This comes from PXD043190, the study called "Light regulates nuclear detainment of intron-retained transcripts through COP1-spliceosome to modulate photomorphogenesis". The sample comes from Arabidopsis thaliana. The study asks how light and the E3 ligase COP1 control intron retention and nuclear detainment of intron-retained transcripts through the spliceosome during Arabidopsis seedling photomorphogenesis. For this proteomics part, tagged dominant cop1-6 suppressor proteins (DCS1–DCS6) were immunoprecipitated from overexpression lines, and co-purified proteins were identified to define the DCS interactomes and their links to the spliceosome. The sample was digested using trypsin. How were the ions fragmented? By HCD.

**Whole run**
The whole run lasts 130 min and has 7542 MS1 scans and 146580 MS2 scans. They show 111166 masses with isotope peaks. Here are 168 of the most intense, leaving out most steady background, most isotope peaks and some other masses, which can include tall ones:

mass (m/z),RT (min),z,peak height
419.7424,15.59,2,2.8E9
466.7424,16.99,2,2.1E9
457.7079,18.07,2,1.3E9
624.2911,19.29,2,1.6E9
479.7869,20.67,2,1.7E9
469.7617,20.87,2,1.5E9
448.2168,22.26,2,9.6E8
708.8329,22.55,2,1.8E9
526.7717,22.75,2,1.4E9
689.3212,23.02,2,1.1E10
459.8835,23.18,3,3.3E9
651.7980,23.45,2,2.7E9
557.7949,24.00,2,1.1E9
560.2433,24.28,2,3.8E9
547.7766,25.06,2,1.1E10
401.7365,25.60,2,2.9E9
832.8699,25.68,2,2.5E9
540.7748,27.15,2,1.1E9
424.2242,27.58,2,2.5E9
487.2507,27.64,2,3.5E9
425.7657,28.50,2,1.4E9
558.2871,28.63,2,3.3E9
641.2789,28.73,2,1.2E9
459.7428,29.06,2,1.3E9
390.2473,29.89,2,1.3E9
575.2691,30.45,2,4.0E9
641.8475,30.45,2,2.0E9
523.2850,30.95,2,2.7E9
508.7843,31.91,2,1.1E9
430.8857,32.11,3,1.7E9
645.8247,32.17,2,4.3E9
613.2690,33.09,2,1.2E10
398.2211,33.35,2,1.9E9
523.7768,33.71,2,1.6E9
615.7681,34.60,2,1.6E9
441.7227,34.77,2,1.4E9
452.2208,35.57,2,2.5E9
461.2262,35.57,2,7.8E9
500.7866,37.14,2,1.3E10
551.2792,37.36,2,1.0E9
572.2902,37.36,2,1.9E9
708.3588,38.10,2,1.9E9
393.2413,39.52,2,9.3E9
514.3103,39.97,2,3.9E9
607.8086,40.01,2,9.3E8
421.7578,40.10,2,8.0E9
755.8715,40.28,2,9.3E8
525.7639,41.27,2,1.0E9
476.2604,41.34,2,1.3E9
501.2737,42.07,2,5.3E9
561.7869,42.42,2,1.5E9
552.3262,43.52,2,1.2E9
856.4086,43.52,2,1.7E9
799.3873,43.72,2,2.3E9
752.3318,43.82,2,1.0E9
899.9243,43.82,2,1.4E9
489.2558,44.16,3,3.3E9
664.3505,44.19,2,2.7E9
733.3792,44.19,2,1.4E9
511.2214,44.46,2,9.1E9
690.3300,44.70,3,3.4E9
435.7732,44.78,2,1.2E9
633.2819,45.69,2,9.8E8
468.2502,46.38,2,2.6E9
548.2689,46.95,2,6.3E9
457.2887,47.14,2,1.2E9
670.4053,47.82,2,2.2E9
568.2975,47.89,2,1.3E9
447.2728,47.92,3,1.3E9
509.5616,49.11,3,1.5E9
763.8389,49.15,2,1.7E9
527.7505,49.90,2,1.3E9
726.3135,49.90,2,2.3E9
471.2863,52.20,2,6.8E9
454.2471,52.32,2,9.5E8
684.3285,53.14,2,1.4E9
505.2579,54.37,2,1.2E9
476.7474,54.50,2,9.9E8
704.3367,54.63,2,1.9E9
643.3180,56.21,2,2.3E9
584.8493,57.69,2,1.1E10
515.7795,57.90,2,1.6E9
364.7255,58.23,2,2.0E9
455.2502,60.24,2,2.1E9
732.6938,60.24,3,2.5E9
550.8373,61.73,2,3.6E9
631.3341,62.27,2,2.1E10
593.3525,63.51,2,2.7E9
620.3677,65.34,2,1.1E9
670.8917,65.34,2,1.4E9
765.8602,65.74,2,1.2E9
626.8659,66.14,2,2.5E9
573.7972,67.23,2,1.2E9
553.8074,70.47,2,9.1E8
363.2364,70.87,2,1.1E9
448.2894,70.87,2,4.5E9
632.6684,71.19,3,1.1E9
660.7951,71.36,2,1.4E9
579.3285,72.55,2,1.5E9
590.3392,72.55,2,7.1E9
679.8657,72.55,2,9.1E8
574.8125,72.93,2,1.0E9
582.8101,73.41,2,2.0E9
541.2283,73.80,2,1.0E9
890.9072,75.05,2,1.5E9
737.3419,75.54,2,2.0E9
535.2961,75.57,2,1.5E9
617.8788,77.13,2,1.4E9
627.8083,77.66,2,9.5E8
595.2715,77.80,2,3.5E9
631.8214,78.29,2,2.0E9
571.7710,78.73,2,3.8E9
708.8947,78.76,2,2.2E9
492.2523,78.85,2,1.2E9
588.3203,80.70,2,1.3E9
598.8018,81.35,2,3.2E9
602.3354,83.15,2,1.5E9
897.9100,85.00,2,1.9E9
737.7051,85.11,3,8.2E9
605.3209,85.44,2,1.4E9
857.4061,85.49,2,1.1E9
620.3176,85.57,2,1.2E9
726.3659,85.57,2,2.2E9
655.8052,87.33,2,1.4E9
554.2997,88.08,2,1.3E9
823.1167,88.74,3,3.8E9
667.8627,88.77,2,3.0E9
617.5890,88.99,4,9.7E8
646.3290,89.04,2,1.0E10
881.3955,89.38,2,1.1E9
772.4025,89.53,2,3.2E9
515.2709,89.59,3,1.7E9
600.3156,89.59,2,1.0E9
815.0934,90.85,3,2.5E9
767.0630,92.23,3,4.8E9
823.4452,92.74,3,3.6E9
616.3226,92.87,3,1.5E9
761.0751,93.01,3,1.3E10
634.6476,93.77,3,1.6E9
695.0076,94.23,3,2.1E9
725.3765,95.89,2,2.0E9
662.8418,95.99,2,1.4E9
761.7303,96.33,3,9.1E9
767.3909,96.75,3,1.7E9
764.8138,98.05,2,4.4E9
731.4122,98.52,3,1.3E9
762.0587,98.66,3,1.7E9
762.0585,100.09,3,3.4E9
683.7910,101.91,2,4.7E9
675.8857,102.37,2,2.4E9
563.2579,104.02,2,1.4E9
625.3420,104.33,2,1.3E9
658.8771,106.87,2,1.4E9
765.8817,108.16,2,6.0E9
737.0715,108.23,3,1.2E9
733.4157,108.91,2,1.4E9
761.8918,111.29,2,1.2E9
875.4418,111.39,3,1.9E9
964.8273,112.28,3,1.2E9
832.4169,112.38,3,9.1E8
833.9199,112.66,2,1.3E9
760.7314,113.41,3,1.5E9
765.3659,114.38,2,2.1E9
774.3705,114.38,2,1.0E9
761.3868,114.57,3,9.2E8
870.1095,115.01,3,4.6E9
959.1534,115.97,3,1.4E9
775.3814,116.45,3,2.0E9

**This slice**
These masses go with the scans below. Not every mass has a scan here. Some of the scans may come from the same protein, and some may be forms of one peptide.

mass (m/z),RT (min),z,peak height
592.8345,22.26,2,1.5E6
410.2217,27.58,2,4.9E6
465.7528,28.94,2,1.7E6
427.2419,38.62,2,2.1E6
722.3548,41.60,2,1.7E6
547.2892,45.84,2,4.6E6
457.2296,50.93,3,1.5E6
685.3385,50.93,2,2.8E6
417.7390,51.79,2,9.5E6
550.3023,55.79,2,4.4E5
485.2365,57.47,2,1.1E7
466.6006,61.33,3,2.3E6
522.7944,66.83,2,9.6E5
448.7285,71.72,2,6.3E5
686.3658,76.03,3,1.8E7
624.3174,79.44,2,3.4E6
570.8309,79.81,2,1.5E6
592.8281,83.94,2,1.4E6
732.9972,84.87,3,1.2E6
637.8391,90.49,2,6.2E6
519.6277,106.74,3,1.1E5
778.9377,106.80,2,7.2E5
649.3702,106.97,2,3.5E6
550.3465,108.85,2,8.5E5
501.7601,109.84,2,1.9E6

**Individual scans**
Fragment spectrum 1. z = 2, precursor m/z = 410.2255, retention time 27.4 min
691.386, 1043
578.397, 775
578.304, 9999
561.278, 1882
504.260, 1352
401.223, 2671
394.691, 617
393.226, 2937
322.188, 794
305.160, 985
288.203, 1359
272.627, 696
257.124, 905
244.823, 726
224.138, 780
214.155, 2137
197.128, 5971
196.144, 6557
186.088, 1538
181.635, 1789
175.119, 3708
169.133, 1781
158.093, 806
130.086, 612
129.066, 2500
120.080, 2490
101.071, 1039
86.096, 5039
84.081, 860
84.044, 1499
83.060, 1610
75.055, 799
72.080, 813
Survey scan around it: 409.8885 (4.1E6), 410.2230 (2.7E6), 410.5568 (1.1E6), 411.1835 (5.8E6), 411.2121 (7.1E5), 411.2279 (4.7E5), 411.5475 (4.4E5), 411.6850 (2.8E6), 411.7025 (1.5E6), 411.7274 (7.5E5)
Identified fragments: no assignments
Peptide call: not identified

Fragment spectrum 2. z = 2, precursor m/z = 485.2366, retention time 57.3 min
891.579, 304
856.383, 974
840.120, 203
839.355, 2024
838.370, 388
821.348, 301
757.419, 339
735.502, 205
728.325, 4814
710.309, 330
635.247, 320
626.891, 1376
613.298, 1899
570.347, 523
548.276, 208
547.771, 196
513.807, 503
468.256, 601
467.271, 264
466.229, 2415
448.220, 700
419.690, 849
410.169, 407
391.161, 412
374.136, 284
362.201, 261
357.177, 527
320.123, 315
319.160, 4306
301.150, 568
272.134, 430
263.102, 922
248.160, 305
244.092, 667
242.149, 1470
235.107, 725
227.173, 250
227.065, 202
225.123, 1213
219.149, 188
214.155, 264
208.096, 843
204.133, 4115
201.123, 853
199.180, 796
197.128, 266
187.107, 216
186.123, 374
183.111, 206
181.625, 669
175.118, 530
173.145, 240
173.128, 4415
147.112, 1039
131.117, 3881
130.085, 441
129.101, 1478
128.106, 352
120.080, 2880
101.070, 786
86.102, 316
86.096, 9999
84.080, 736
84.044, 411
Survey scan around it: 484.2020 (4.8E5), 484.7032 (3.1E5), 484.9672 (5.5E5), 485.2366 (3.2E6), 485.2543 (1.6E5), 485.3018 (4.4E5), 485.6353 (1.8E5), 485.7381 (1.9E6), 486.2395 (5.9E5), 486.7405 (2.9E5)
Identified fragments:
147.112 y(1)
204.133 y(2)
319.160 y(3)
466.229 y(4)
613.298 y(5)
728.325 y(6)
242.149 b(3)
357.177 b(4)
129.101 y(1)-18
130.085 y(1)-17
186.123 y(2)-18
187.107 y(2)-17
301.150 y(3)-18
448.220 y(4)-18
710.309 y(6)-18
214.155 a(3)
235.107 DF-28 internal
263.102 DF internal
320.123 FDG internal
410.169 DFF internal
84.080 imm. K-17
86.096 imm. L/I
120.080 imm. F
Peptide call: GIADFFDGK 45%; or GIDAFFDGK 25%
Two adjacent residues could be the other way round.

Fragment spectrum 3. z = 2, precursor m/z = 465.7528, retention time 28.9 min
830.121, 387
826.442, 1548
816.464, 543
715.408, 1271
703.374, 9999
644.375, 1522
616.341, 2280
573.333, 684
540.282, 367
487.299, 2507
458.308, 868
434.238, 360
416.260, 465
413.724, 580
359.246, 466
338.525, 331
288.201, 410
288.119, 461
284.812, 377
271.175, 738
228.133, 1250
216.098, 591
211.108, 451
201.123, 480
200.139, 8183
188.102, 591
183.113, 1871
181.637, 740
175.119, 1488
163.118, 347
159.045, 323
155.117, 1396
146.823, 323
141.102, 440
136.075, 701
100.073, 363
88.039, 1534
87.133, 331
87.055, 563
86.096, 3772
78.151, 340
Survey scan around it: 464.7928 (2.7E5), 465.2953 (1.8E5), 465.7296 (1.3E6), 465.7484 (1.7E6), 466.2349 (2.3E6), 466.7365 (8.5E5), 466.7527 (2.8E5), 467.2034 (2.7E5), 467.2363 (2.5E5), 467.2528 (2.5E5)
Identified fragments:
175.119 y(1)
288.201 y(2)
359.246 y(3)
458.308 y(4)
573.333 y(5)
644.375 y(6)
715.408 y(7)
816.464 y(8)
216.098 b(2)
271.175 y(2)-17
87.055 a(1)
188.102 a(2)
86.096 imm. L/I
88.039 imm. D
Peptide call: NTAADVALR 99%
Protein: ERBB-3 BINDING PROTEIN 1 (EBP1, Q96327)

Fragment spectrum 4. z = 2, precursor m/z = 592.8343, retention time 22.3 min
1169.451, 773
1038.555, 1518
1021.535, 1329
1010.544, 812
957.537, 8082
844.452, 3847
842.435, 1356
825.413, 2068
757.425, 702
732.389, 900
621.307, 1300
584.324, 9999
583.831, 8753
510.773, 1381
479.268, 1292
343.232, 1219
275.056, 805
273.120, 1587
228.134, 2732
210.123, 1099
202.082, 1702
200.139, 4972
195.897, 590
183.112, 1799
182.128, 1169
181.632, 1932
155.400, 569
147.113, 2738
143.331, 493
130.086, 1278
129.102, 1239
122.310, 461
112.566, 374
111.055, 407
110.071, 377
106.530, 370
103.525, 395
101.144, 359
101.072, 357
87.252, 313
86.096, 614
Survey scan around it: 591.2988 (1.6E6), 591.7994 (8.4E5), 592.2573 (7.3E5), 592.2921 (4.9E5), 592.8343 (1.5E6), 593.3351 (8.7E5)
Identified fragments: no assignments
Peptide call: unassigned

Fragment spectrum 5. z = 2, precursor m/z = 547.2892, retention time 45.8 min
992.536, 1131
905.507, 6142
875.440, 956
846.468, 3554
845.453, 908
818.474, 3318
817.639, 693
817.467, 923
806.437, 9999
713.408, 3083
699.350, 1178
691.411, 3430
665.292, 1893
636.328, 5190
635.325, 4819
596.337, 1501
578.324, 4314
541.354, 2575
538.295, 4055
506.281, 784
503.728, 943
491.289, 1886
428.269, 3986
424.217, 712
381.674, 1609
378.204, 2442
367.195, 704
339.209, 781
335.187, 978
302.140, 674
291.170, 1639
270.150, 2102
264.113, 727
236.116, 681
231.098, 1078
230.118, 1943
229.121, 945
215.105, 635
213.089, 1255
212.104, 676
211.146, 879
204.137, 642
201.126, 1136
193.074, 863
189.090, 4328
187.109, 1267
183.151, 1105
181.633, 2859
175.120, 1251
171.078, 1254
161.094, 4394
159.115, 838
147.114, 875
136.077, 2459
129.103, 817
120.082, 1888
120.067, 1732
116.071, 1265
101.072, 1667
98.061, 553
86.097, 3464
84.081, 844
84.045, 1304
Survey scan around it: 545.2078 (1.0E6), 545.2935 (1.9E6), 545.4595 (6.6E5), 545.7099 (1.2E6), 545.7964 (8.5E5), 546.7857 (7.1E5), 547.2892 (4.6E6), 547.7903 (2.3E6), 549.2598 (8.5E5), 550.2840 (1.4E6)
Identified fragments:
147.114 y(1)
204.137 y(2)
291.170 y(3)
378.204 y(4)
491.289 y(5)
578.324 y(6)
691.411 y(7)
806.437 y(8)
905.507 y(9)
992.536 y(10)
189.090 b(2)
129.103 y(1)-18
187.109 y(2)-17
171.078 b(2)-18
270.150 b(3)-18
161.094 a(2)
538.295 precursor-18^2
201.126 LS internal
215.105 VD internal
229.121 DL internal
302.140 SVD internal
84.081 imm. K-17
86.097 imm. L/I
Peptide call: TSVDLSLSSGK 99%
Protein: Methylthioribose-1-phosphate isomerase (At2g05830, Q9ZUG4)

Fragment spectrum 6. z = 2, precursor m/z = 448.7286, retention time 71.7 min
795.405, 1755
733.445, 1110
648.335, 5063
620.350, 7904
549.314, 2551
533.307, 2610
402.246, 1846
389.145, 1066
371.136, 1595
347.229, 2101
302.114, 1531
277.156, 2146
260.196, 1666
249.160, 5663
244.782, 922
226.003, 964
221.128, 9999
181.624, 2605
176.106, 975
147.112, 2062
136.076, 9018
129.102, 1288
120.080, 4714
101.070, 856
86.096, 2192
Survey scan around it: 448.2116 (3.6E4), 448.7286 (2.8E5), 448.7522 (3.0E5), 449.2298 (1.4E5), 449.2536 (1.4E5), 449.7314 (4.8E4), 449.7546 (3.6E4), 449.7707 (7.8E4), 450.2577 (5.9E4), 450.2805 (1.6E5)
Identified fragments:
147.112 y(1)
260.196 y(2)
347.229 y(3)
533.307 y(4)
648.335 y(5)
795.405 y(6)
129.102 y(1)-18
221.128 a(2)
302.114 DW internal
371.136 DWS-18 internal
389.145 DWS internal
86.096 imm. L/I
120.080 imm. F
Peptide call: TFDWSLK 98%
Protein: (DL)-glycerol-3-phosphatase 1, mitochondrial (GPP1, F4JTE7)

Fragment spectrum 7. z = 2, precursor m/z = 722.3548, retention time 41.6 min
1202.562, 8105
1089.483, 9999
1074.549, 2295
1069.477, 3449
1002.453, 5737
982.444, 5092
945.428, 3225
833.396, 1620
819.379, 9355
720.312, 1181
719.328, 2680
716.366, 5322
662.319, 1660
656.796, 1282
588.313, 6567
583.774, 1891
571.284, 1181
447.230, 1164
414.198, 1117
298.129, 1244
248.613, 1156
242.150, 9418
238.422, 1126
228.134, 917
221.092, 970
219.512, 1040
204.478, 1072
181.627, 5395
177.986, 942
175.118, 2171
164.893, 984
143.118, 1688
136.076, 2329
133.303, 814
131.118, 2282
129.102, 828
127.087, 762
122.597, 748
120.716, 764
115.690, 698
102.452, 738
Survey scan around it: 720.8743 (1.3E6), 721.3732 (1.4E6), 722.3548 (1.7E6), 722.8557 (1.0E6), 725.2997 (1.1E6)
Identified fragments:
175.118 y(1)
662.319 y(6)
719.328 y(7)
945.428 y(9)
1002.453 y(10)
1089.483 y(11)
1202.562 y(12)
242.150 b(2)
Peptide call: IQISGPEGSEEAAR 99%
Protein: hypothetical protein (AT9943_LOCUS14584, A0A7G2F0P1)

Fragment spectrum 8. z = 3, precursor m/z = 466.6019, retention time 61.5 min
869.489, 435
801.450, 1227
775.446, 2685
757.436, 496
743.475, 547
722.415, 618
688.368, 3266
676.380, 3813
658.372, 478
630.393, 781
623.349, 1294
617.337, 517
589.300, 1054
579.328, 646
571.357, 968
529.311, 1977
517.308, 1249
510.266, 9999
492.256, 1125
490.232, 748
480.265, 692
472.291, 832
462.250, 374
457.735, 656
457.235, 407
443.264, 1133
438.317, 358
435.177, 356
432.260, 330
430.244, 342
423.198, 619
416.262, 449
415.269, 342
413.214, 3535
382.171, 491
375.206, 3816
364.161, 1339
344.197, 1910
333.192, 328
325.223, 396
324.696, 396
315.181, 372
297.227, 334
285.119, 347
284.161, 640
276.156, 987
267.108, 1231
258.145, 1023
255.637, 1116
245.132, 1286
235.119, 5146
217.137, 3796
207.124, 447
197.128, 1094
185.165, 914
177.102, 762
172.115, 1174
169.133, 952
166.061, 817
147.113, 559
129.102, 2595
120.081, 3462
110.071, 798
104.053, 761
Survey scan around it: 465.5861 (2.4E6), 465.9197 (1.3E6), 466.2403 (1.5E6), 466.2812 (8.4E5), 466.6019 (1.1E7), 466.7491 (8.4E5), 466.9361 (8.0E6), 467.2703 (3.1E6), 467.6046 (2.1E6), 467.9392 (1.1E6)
Identified fragments:
147.113 y(1)
276.156 y(2)
413.214 y(3)
510.266 y(4)
255.637 y(4)^2
623.349 y(5)
722.415 y(6)
869.489 y(7)
333.192 b(3)
430.244 b(4)
529.311 b(5)
676.380 b(6)
775.446 b(7)
129.102 y(1)-18
258.145 y(2)-18
492.256 y(4)-18
315.181 b(3)-18
658.372 b(6)-18
757.436 b(7)-18
617.337 b(11)-18^2
177.102 a(2)
169.133 PV-28 internal
197.128 PV internal
207.124 PH-28 internal
235.119 PH internal
267.108 HE internal
325.223 KPV internal
364.161 PHE internal
443.264 PVFV internal
472.291 FKPV internal
110.071 imm. H
120.081 imm. F
Peptide call: GFKPVFVIPHEK 99%
Protein: Photosynthetic NDH subunit of subcomplex B 1, chloroplastic (PNSB1, Q9S9N6)
Likely co-fragmented peptide: MLVVDPMK (2+), giving b(2) 245.132, b(3) 344.197, y(3) 375.206, y(4) 490.232, y(5) 589.300, y(6) 688.368, y(7) 801.450

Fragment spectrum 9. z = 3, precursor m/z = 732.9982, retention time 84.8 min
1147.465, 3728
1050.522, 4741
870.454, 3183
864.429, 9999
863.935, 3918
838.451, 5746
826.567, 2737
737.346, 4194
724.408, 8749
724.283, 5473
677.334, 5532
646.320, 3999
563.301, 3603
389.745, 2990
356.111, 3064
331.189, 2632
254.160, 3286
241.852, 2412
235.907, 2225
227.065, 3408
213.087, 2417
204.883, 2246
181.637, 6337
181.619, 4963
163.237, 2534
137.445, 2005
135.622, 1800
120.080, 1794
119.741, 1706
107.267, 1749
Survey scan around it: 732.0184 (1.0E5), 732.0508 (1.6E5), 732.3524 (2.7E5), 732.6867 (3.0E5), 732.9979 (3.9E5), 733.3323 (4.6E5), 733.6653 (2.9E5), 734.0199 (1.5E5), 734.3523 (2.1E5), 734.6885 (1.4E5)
Identified fragments:
724.408 y(6)
838.451 y(7)
1050.522 y(9)
737.346 y(13)^2
863.935 y(15)^2
227.065 b(2)
356.111 b(3)
724.283 b(6)
1147.465 b(10)
677.334 PRPPDN internal
120.080 imm. F
Peptide call: (-17.03)-QDEDPRPPDNPDNPYGFLK 90%
Protein: Photosynthetic NDH subunit of subcomplex B 1, chloroplastic (PNSB1, Q9S9N6)

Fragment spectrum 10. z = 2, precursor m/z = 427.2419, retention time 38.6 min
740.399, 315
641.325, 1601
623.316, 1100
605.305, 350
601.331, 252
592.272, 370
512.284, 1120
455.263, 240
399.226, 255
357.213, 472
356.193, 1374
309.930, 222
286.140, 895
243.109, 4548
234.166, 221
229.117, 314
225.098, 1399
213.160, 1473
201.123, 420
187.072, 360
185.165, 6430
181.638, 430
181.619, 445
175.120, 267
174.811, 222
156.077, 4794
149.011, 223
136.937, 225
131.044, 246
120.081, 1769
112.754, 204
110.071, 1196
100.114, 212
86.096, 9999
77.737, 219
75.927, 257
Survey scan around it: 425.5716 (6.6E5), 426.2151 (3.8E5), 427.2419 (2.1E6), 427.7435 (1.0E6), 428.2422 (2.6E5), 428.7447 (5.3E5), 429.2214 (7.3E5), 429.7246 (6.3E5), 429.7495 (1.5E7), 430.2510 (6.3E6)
Identified fragments:
156.077 y(1)
243.109 y(2)
356.193 y(3)
455.263 y(4)
512.284 y(5)
641.325 y(6)
740.399 y(7)
213.160 b(2)
399.226 b(4)
225.098 y(2)-18
623.316 y(6)-18
185.165 a(2)
187.072 EG internal
201.123 LS internal
229.117 VE internal
286.140 VEG internal
357.213 GVLS internal
86.096 imm. L/I
110.071 imm. H
Peptide call: IVEGVLSH 99%
Protein: ERBB-3 BINDING PROTEIN 1 (EBP1, Q96327)

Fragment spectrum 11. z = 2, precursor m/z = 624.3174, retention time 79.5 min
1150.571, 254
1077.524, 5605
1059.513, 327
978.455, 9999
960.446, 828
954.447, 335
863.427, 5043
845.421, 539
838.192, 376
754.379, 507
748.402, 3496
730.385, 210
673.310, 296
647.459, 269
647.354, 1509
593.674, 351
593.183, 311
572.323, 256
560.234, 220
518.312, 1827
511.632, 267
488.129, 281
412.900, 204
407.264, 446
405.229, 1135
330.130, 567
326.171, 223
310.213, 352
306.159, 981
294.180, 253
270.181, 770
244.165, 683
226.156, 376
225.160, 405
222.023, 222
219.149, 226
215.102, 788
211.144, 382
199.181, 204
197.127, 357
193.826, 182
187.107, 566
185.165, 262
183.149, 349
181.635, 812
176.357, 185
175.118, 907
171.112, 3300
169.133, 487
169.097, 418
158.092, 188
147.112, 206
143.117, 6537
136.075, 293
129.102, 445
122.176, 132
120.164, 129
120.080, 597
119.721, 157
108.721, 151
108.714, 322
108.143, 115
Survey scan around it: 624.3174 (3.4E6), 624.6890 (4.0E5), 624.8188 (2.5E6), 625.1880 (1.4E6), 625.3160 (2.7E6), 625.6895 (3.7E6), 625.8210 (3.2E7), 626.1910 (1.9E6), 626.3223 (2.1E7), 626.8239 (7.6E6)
Identified fragments:
175.118 y(1)
306.159 y(2)
405.229 y(3)
518.312 y(4)
647.354 y(5)
748.402 y(6)
863.427 y(7)
978.455 y(8)
1077.524 y(9)
171.112 b(2)
270.181 b(3)
158.092 y(1)-17
730.385 y(6)-18
845.421 y(7)-18
960.446 y(8)-18
1059.513 y(9)-18
143.117 a(2)
187.107 VD-28 internal
215.102 VD internal
330.130 VDD internal
Peptide call: GIVDDTELVMR 99%
Protein: Plant UBX domain-containing protein 10 (PUX10, Q9M0N1)

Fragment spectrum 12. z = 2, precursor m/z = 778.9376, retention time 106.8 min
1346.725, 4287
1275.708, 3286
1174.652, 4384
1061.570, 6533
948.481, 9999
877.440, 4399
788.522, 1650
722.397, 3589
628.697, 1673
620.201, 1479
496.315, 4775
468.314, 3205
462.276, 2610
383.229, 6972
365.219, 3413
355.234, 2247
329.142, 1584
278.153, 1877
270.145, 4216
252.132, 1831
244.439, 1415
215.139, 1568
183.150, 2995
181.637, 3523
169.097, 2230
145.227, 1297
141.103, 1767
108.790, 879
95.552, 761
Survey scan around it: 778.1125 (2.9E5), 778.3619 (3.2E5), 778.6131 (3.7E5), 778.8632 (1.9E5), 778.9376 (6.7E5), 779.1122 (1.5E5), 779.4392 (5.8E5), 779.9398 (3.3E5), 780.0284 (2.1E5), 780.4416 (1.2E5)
Identified fragments:
278.153 y(2)
462.276 y(4)
877.440 y(9)
948.481 y(10)
1061.570 y(11)
1174.652 y(12)
1275.708 y(13)
1346.725 y(14)
722.397 y(15)^2
383.229 b(4)
496.315 b(5)
365.219 b(4)-18
183.150 a(2)
355.234 a(4)
141.103 PA-28 internal
169.097 PA internal
215.139 TL internal
270.145 PAT internal
Peptide call: IPATLIADSAAAALMK 99%
Protein: Methylthioribose-1-phosphate isomerase (At2g05830, Q9ZUG4)

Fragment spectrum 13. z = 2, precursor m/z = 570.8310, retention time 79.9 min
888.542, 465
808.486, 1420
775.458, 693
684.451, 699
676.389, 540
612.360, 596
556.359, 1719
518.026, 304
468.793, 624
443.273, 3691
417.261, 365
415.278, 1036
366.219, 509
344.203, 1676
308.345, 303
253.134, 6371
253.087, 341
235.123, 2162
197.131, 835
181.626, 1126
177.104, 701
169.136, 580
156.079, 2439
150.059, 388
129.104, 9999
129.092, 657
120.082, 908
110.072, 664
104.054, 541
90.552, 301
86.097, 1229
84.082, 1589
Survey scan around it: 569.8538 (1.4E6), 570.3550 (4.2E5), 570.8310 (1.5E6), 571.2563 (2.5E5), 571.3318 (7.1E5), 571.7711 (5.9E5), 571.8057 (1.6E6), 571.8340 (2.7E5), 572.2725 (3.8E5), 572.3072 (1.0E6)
Relative to scan 8, this peptide measures about 257.14 Da lighter. Recurring here: that scan's b(6) and b(7). Shifted by that mass: scan 8's y(3) to 156.079 (y(1) here), y(4) to 253.134 (y(2) here), y(5) to 366.219 (y(3) here), y(7) to 612.360 (y(5) here).
Identified fragments:
156.079 y(1)
253.134 y(2)
366.219 y(3)
612.360 y(5)
808.486 y(7)
468.793 y(8)^2
676.389 b(6)
775.458 b(7)
888.542 b(8)
235.123 y(2)-18
177.104 a(2)
344.203 PVF internal
443.273 PVFV internal
556.359 PVFVI internal
84.082 imm. K-17
86.097 imm. L/I
110.072 imm. H
120.082 imm. F
Peptide call: GFKPVFVIPH 99%
Protein: Photosynthetic NDH subunit of subcomplex B 1, chloroplastic (PNSB1, Q9S9N6)

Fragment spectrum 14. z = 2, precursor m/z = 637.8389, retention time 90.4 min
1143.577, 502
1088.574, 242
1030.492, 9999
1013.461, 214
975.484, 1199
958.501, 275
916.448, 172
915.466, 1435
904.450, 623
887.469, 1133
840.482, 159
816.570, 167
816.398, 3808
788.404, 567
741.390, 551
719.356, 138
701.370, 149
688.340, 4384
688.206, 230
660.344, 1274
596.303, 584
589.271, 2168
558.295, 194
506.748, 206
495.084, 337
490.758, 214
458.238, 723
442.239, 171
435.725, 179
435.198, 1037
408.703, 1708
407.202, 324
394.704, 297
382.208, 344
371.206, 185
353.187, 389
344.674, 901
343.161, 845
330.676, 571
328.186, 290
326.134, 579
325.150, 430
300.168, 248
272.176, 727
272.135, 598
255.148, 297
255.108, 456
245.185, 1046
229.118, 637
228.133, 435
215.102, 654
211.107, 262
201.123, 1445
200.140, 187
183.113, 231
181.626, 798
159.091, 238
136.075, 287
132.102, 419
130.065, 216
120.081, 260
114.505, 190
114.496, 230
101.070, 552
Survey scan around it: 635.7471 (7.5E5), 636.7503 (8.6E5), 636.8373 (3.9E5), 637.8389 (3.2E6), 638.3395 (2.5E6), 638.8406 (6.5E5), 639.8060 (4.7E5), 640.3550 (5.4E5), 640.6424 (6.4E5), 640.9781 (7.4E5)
Identified fragments:
132.102 y(1)
245.185 y(2)
840.482 y(8)
272.135 b(2)
435.198 b(3)
589.271 b(5)
688.340 b(6)
344.674 b(6)^2
816.398 b(7)
408.703 b(7)^2
915.466 b(8)
458.238 b(8)^2
1030.492 b(9)
1143.577 b(10)
255.108 b(2)-17
1013.461 b(9)-17
506.748 b(9)-18^2
407.202 a(3)
660.344 a(6)
788.404 a(7)
887.469 a(8)
200.140 VQ-28 internal
201.123 DI-28 internal
215.102 VD internal
228.133 VQ internal
229.118 DI internal
328.186 VDI internal
343.161 QVD internal
382.208 PGVQ internal
596.303 PGVQVD internal
101.070 imm. Q
136.075 imm. Y
Peptide call: DRYPGVQVDIL 99%
Protein: Photosynthetic NDH subunit of subcomplex B 1, chloroplastic (PNSB1, Q9S9N6)

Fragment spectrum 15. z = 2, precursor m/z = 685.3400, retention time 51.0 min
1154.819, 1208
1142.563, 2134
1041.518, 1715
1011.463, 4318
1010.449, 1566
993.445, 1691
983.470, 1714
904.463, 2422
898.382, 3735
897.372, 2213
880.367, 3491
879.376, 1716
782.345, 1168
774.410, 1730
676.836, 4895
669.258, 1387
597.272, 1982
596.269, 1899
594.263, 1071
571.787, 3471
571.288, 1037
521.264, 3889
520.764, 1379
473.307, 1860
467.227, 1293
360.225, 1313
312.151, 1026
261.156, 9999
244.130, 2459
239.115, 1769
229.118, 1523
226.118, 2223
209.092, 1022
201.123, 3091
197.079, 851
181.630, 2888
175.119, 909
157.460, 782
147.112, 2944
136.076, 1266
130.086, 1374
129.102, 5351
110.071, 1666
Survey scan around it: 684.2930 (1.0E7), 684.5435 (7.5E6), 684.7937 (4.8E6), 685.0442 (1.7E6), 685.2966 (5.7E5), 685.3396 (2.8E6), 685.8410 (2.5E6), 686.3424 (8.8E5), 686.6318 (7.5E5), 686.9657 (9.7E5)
Identified fragments:
147.112 y(1)
261.156 y(2)
360.225 y(3)
473.307 y(4)
774.410 y(6)
520.764 y(8)^2
571.288 y(9)^2
229.118 b(2)
467.227 b(4)
596.269 b(5)
782.345 b(6)
897.372 b(7)
1010.449 b(8)
129.102 y(1)-18
130.086 y(1)-17
244.130 y(2)-17
312.151 b(3)-18
879.376 b(7)-18
201.123 a(2)
676.836 precursor-17^2
239.115 TH internal
110.071 imm. H
Peptide call: EVTHEWDLVNK 99%
Protein: Heat shock protein 90-4 (HSP90-4, O03986)

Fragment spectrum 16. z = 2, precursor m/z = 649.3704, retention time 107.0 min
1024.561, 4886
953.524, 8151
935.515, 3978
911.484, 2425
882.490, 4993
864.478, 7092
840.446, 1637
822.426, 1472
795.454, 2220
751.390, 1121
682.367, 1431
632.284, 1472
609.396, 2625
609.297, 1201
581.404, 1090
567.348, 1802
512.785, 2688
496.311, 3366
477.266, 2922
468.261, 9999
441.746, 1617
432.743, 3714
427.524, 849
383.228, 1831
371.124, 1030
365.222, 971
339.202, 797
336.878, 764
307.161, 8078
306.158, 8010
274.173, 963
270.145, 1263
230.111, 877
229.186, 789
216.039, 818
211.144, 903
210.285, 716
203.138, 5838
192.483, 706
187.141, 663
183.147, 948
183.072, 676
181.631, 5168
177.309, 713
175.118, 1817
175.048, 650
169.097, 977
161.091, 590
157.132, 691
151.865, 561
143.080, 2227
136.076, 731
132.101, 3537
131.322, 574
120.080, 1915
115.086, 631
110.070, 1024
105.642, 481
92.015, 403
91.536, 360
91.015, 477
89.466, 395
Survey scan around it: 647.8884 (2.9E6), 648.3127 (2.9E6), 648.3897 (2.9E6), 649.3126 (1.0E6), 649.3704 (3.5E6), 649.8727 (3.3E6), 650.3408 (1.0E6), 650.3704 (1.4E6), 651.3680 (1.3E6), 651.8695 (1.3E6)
Compared with scan 12, this peptide measures about 259.13 Da lighter. Recurring here: scan 12's b(4) and b(5). Shifted by that mass: scan 12's y(4) to 203.138 (y(2) here).
Identified fragments:
132.101 y(1)
203.138 y(2)
274.173 y(3)
211.144 b(2)
383.228 b(4)
496.311 b(5)
609.396 b(6)
795.454 b(8)
882.490 b(9)
953.524 b(10)
1024.561 b(11)
864.478 b(9)-18
935.515 b(10)-18
183.147 a(2)
230.111 SAA internal
270.145 PAT internal
567.348 PATLIA internal
Peptide call: IPATLIADSAAAAL 99%
Protein: Methylthioribose-1-phosphate isomerase (At2g05830, Q9ZUG4)

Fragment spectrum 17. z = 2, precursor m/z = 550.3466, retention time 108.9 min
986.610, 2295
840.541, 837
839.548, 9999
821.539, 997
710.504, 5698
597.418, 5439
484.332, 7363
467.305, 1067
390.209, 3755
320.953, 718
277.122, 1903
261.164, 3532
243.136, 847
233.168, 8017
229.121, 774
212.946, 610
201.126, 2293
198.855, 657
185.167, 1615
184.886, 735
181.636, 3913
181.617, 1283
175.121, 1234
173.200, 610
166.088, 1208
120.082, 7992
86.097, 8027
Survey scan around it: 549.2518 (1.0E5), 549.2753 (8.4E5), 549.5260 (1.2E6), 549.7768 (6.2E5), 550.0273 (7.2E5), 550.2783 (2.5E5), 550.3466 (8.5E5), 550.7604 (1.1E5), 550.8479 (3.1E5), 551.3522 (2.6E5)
Identified fragments:
175.121 y(1)
484.332 y(4)
597.418 y(5)
710.504 y(6)
839.548 y(7)
986.610 y(8)
261.164 b(2)
390.209 b(3)
467.305 y(4)-17
821.539 y(7)-18
233.168 a(2)
243.136 EI internal
277.122 FE internal
86.097 imm. L/I
120.082 imm. F
Peptide call: LFEILPVLR 99%
Protein: Very-long-chain aldehyde decarbonylase CER3 (CER3, Q8H1Z0)

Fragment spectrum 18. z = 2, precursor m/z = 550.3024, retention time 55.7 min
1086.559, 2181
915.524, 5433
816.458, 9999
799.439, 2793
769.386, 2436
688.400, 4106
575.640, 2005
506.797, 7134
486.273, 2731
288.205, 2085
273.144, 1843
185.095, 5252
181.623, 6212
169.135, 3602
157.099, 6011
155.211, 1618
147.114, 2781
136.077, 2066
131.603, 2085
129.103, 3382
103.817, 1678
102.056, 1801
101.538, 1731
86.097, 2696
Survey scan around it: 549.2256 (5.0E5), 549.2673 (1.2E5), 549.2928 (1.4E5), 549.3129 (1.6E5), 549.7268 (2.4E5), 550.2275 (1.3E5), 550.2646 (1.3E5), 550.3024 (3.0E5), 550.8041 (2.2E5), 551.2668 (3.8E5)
Identified fragments:
147.114 y(1)
688.400 y(6)
816.458 y(7)
915.524 y(8)
506.797 y(9)^2
185.095 b(2)
769.386 b(7)
129.103 y(1)-18
799.439 y(7)-17
157.099 a(2)
86.097 imm. L/I
102.056 imm. E
Peptide call: SPVQDLELAK 99%
Protein: Methylesterase 3 (MES3, O80477) (or a close relative)

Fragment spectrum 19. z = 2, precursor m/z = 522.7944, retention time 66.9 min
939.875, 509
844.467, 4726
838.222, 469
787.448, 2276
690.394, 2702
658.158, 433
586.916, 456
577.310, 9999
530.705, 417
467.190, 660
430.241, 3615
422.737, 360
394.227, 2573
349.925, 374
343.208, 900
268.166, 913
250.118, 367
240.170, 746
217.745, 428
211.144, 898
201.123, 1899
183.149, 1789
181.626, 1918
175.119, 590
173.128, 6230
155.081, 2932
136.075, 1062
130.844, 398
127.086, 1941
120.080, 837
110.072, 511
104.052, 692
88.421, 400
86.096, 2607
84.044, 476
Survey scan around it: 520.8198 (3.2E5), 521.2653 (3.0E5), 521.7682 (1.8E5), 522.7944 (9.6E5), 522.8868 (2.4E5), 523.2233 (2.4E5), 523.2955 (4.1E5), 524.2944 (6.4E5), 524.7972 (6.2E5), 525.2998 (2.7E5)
Identified fragments:
175.119 y(1)
343.208 y(3)
430.241 y(4)
577.310 y(5)
690.394 y(6)
787.448 y(7)
394.227 y(7)^2
844.467 y(8)
422.737 y(8)^2
201.123 b(2)
173.128 a(2)
127.086 GP-28 internal
155.081 GP internal
183.149 PI-28 internal
211.144 PI internal
268.166 LGP internal
86.096 imm. L/I
120.080 imm. F
Peptide call: SLGPIFSPAR 99%
Protein: hypothetical protein (AT9943_LOCUS14584, A0A7G2F0P1)

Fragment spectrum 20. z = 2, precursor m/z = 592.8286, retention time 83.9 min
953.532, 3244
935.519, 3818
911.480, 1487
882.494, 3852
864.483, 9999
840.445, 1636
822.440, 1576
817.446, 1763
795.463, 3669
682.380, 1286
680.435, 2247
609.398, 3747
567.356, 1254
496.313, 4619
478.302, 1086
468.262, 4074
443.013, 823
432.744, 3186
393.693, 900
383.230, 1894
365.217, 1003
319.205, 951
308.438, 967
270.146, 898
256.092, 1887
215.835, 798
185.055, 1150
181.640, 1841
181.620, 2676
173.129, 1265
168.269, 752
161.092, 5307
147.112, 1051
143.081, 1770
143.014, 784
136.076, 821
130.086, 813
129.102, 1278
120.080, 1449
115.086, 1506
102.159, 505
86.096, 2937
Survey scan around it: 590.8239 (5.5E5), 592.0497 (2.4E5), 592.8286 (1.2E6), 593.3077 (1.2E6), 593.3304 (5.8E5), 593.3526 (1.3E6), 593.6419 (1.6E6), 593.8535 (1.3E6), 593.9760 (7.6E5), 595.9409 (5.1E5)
Compared with scan 16, the neutral mass is about 113.08 Da lighter. The peaks in common include scan 16's b(4), b(5), b(6), b(8), b(9) and b(10). Shifted by that mass: that scan's y(3) to 161.092 (y(2) here).
Identified fragments:
161.092 y(2)
383.230 b(4)
496.313 b(5)
609.398 b(6)
680.435 b(7)
795.463 b(8)
882.494 b(9)
953.532 b(10)
143.081 y(2)-18
365.217 b(4)-18
478.302 b(5)-18
864.483 b(9)-18
935.519 b(10)-18
270.146 PAT internal
86.096 imm. L/I
Peptide call: IPATLIADSAAAA 99%
Protein: Methylthioribose-1-phosphate isomerase (At2g05830, Q9ZUG4)

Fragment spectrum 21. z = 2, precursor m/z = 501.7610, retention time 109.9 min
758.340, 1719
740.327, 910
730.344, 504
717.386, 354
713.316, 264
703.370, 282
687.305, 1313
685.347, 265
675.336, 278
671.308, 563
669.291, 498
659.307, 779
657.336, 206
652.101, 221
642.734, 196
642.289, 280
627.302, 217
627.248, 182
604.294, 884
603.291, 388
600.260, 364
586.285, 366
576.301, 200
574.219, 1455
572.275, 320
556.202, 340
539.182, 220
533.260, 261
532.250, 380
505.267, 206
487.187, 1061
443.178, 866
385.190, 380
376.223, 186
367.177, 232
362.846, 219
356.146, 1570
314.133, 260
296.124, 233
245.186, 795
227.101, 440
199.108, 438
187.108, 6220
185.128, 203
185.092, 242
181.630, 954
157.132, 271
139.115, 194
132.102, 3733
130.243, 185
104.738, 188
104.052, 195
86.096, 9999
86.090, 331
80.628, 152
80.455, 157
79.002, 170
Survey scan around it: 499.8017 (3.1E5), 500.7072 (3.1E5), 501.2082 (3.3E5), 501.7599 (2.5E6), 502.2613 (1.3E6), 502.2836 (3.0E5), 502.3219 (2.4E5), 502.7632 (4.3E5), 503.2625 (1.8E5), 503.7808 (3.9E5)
Identified fragments:
132.102 y(1)
245.186 y(2)
185.092 b(2)
314.133 b(3)
443.178 b(4)
574.219 b(5)
687.305 b(6)
758.340 b(7)
296.124 b(3)-18
556.202 b(5)-18
669.291 b(6)-18
740.327 b(7)-18
659.307 a(6)
730.344 a(7)
157.132 LA-28 internal
185.128 LA internal
199.108 PE-28 internal
227.101 PE internal
356.146 PEE internal
487.187 PEEM internal
671.308 PEEMLA internal
86.096 imm. L/I
104.052 imm. M
Peptide call: SPEEMLAIL 99%
Protein: Plant UBX domain-containing protein 10 (PUX10, Q9M0N1)

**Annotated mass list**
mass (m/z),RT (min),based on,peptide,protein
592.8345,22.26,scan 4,unassigned,-
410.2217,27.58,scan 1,unassigned,-
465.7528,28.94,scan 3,NTAADVALR,EBP1
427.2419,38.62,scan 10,IVEGVLSH,EBP1
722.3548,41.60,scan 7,IQISGPEGSEEAAR,hypothetical protein (A0A7G2F0P1)
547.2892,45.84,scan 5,TSVDLSLSSGK,At2g05830
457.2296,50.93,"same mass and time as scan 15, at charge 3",EVTHEWDLVNK,HSP90-4
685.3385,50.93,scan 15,EVTHEWDLVNK,HSP90-4
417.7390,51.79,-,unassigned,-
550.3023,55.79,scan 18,SPVQDLELAK,MES3 (or a close relative)
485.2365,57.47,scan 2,GIADFFDGK (only a guess),-
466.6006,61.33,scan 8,GFKPVFVIPHEK,PNSB1
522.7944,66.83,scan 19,SLGPIFSPAR,hypothetical protein (A0A7G2F0P1)
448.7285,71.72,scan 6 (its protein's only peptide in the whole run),TFDWSLK,GPP1 (rests on one peptide)
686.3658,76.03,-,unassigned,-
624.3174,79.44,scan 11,GIVDDTELVMR,PUX10
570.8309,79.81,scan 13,GFKPVFVIPH,PNSB1
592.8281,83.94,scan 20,IPATLIADSAAAA,At2g05830
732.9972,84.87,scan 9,(-17.03)-QDEDPRPPDNPDNPYGFLK,PNSB1
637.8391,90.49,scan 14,DRYPGVQVDIL,PNSB1
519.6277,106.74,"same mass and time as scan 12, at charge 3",IPATLIADSAAAALMK,At2g05830
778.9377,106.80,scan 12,IPATLIADSAAAALMK,At2g05830
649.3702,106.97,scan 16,IPATLIADSAAAAL,At2g05830
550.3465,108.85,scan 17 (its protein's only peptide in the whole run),LFEILPVLR,CER3 (rests on one peptide)
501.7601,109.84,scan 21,SPEEMLAIL,PUX10

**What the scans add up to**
- Scans 3 and 10: 2 peptides of ERBB-3 BINDING PROTEIN 1 (EBP1, Q96327). These scans cover residues 146-154 and 180-187 of its 392 residues.
- Scans 5, 12, 16 and 20: 4 peptides of Methylthioribose-1-phosphate isomerase (At2g05830, Q9ZUG4). These scans cover residues 226-241 and 288-298 of its 374 residues.
- Scans 7 and 19: 2 peptides of hypothetical protein (AT9943_LOCUS14584, A0A7G2F0P1). These scans cover residues 401-410 and 538-551 of its 1947 residues.
- Scans 8, 9, 13 and 14: 4 peptides of Photosynthetic NDH subunit of subcomplex B 1, chloroplastic (PNSB1, Q9S9N6). These scans cover residues 77-95, 141-151 and 343-354 of its 461 residues.
- Scans 11 and 21: 2 peptides of Plant UBX domain-containing protein 10 (PUX10, Q9M0N1). These scans cover residues 77-87 and 286-294 of its 480 residues.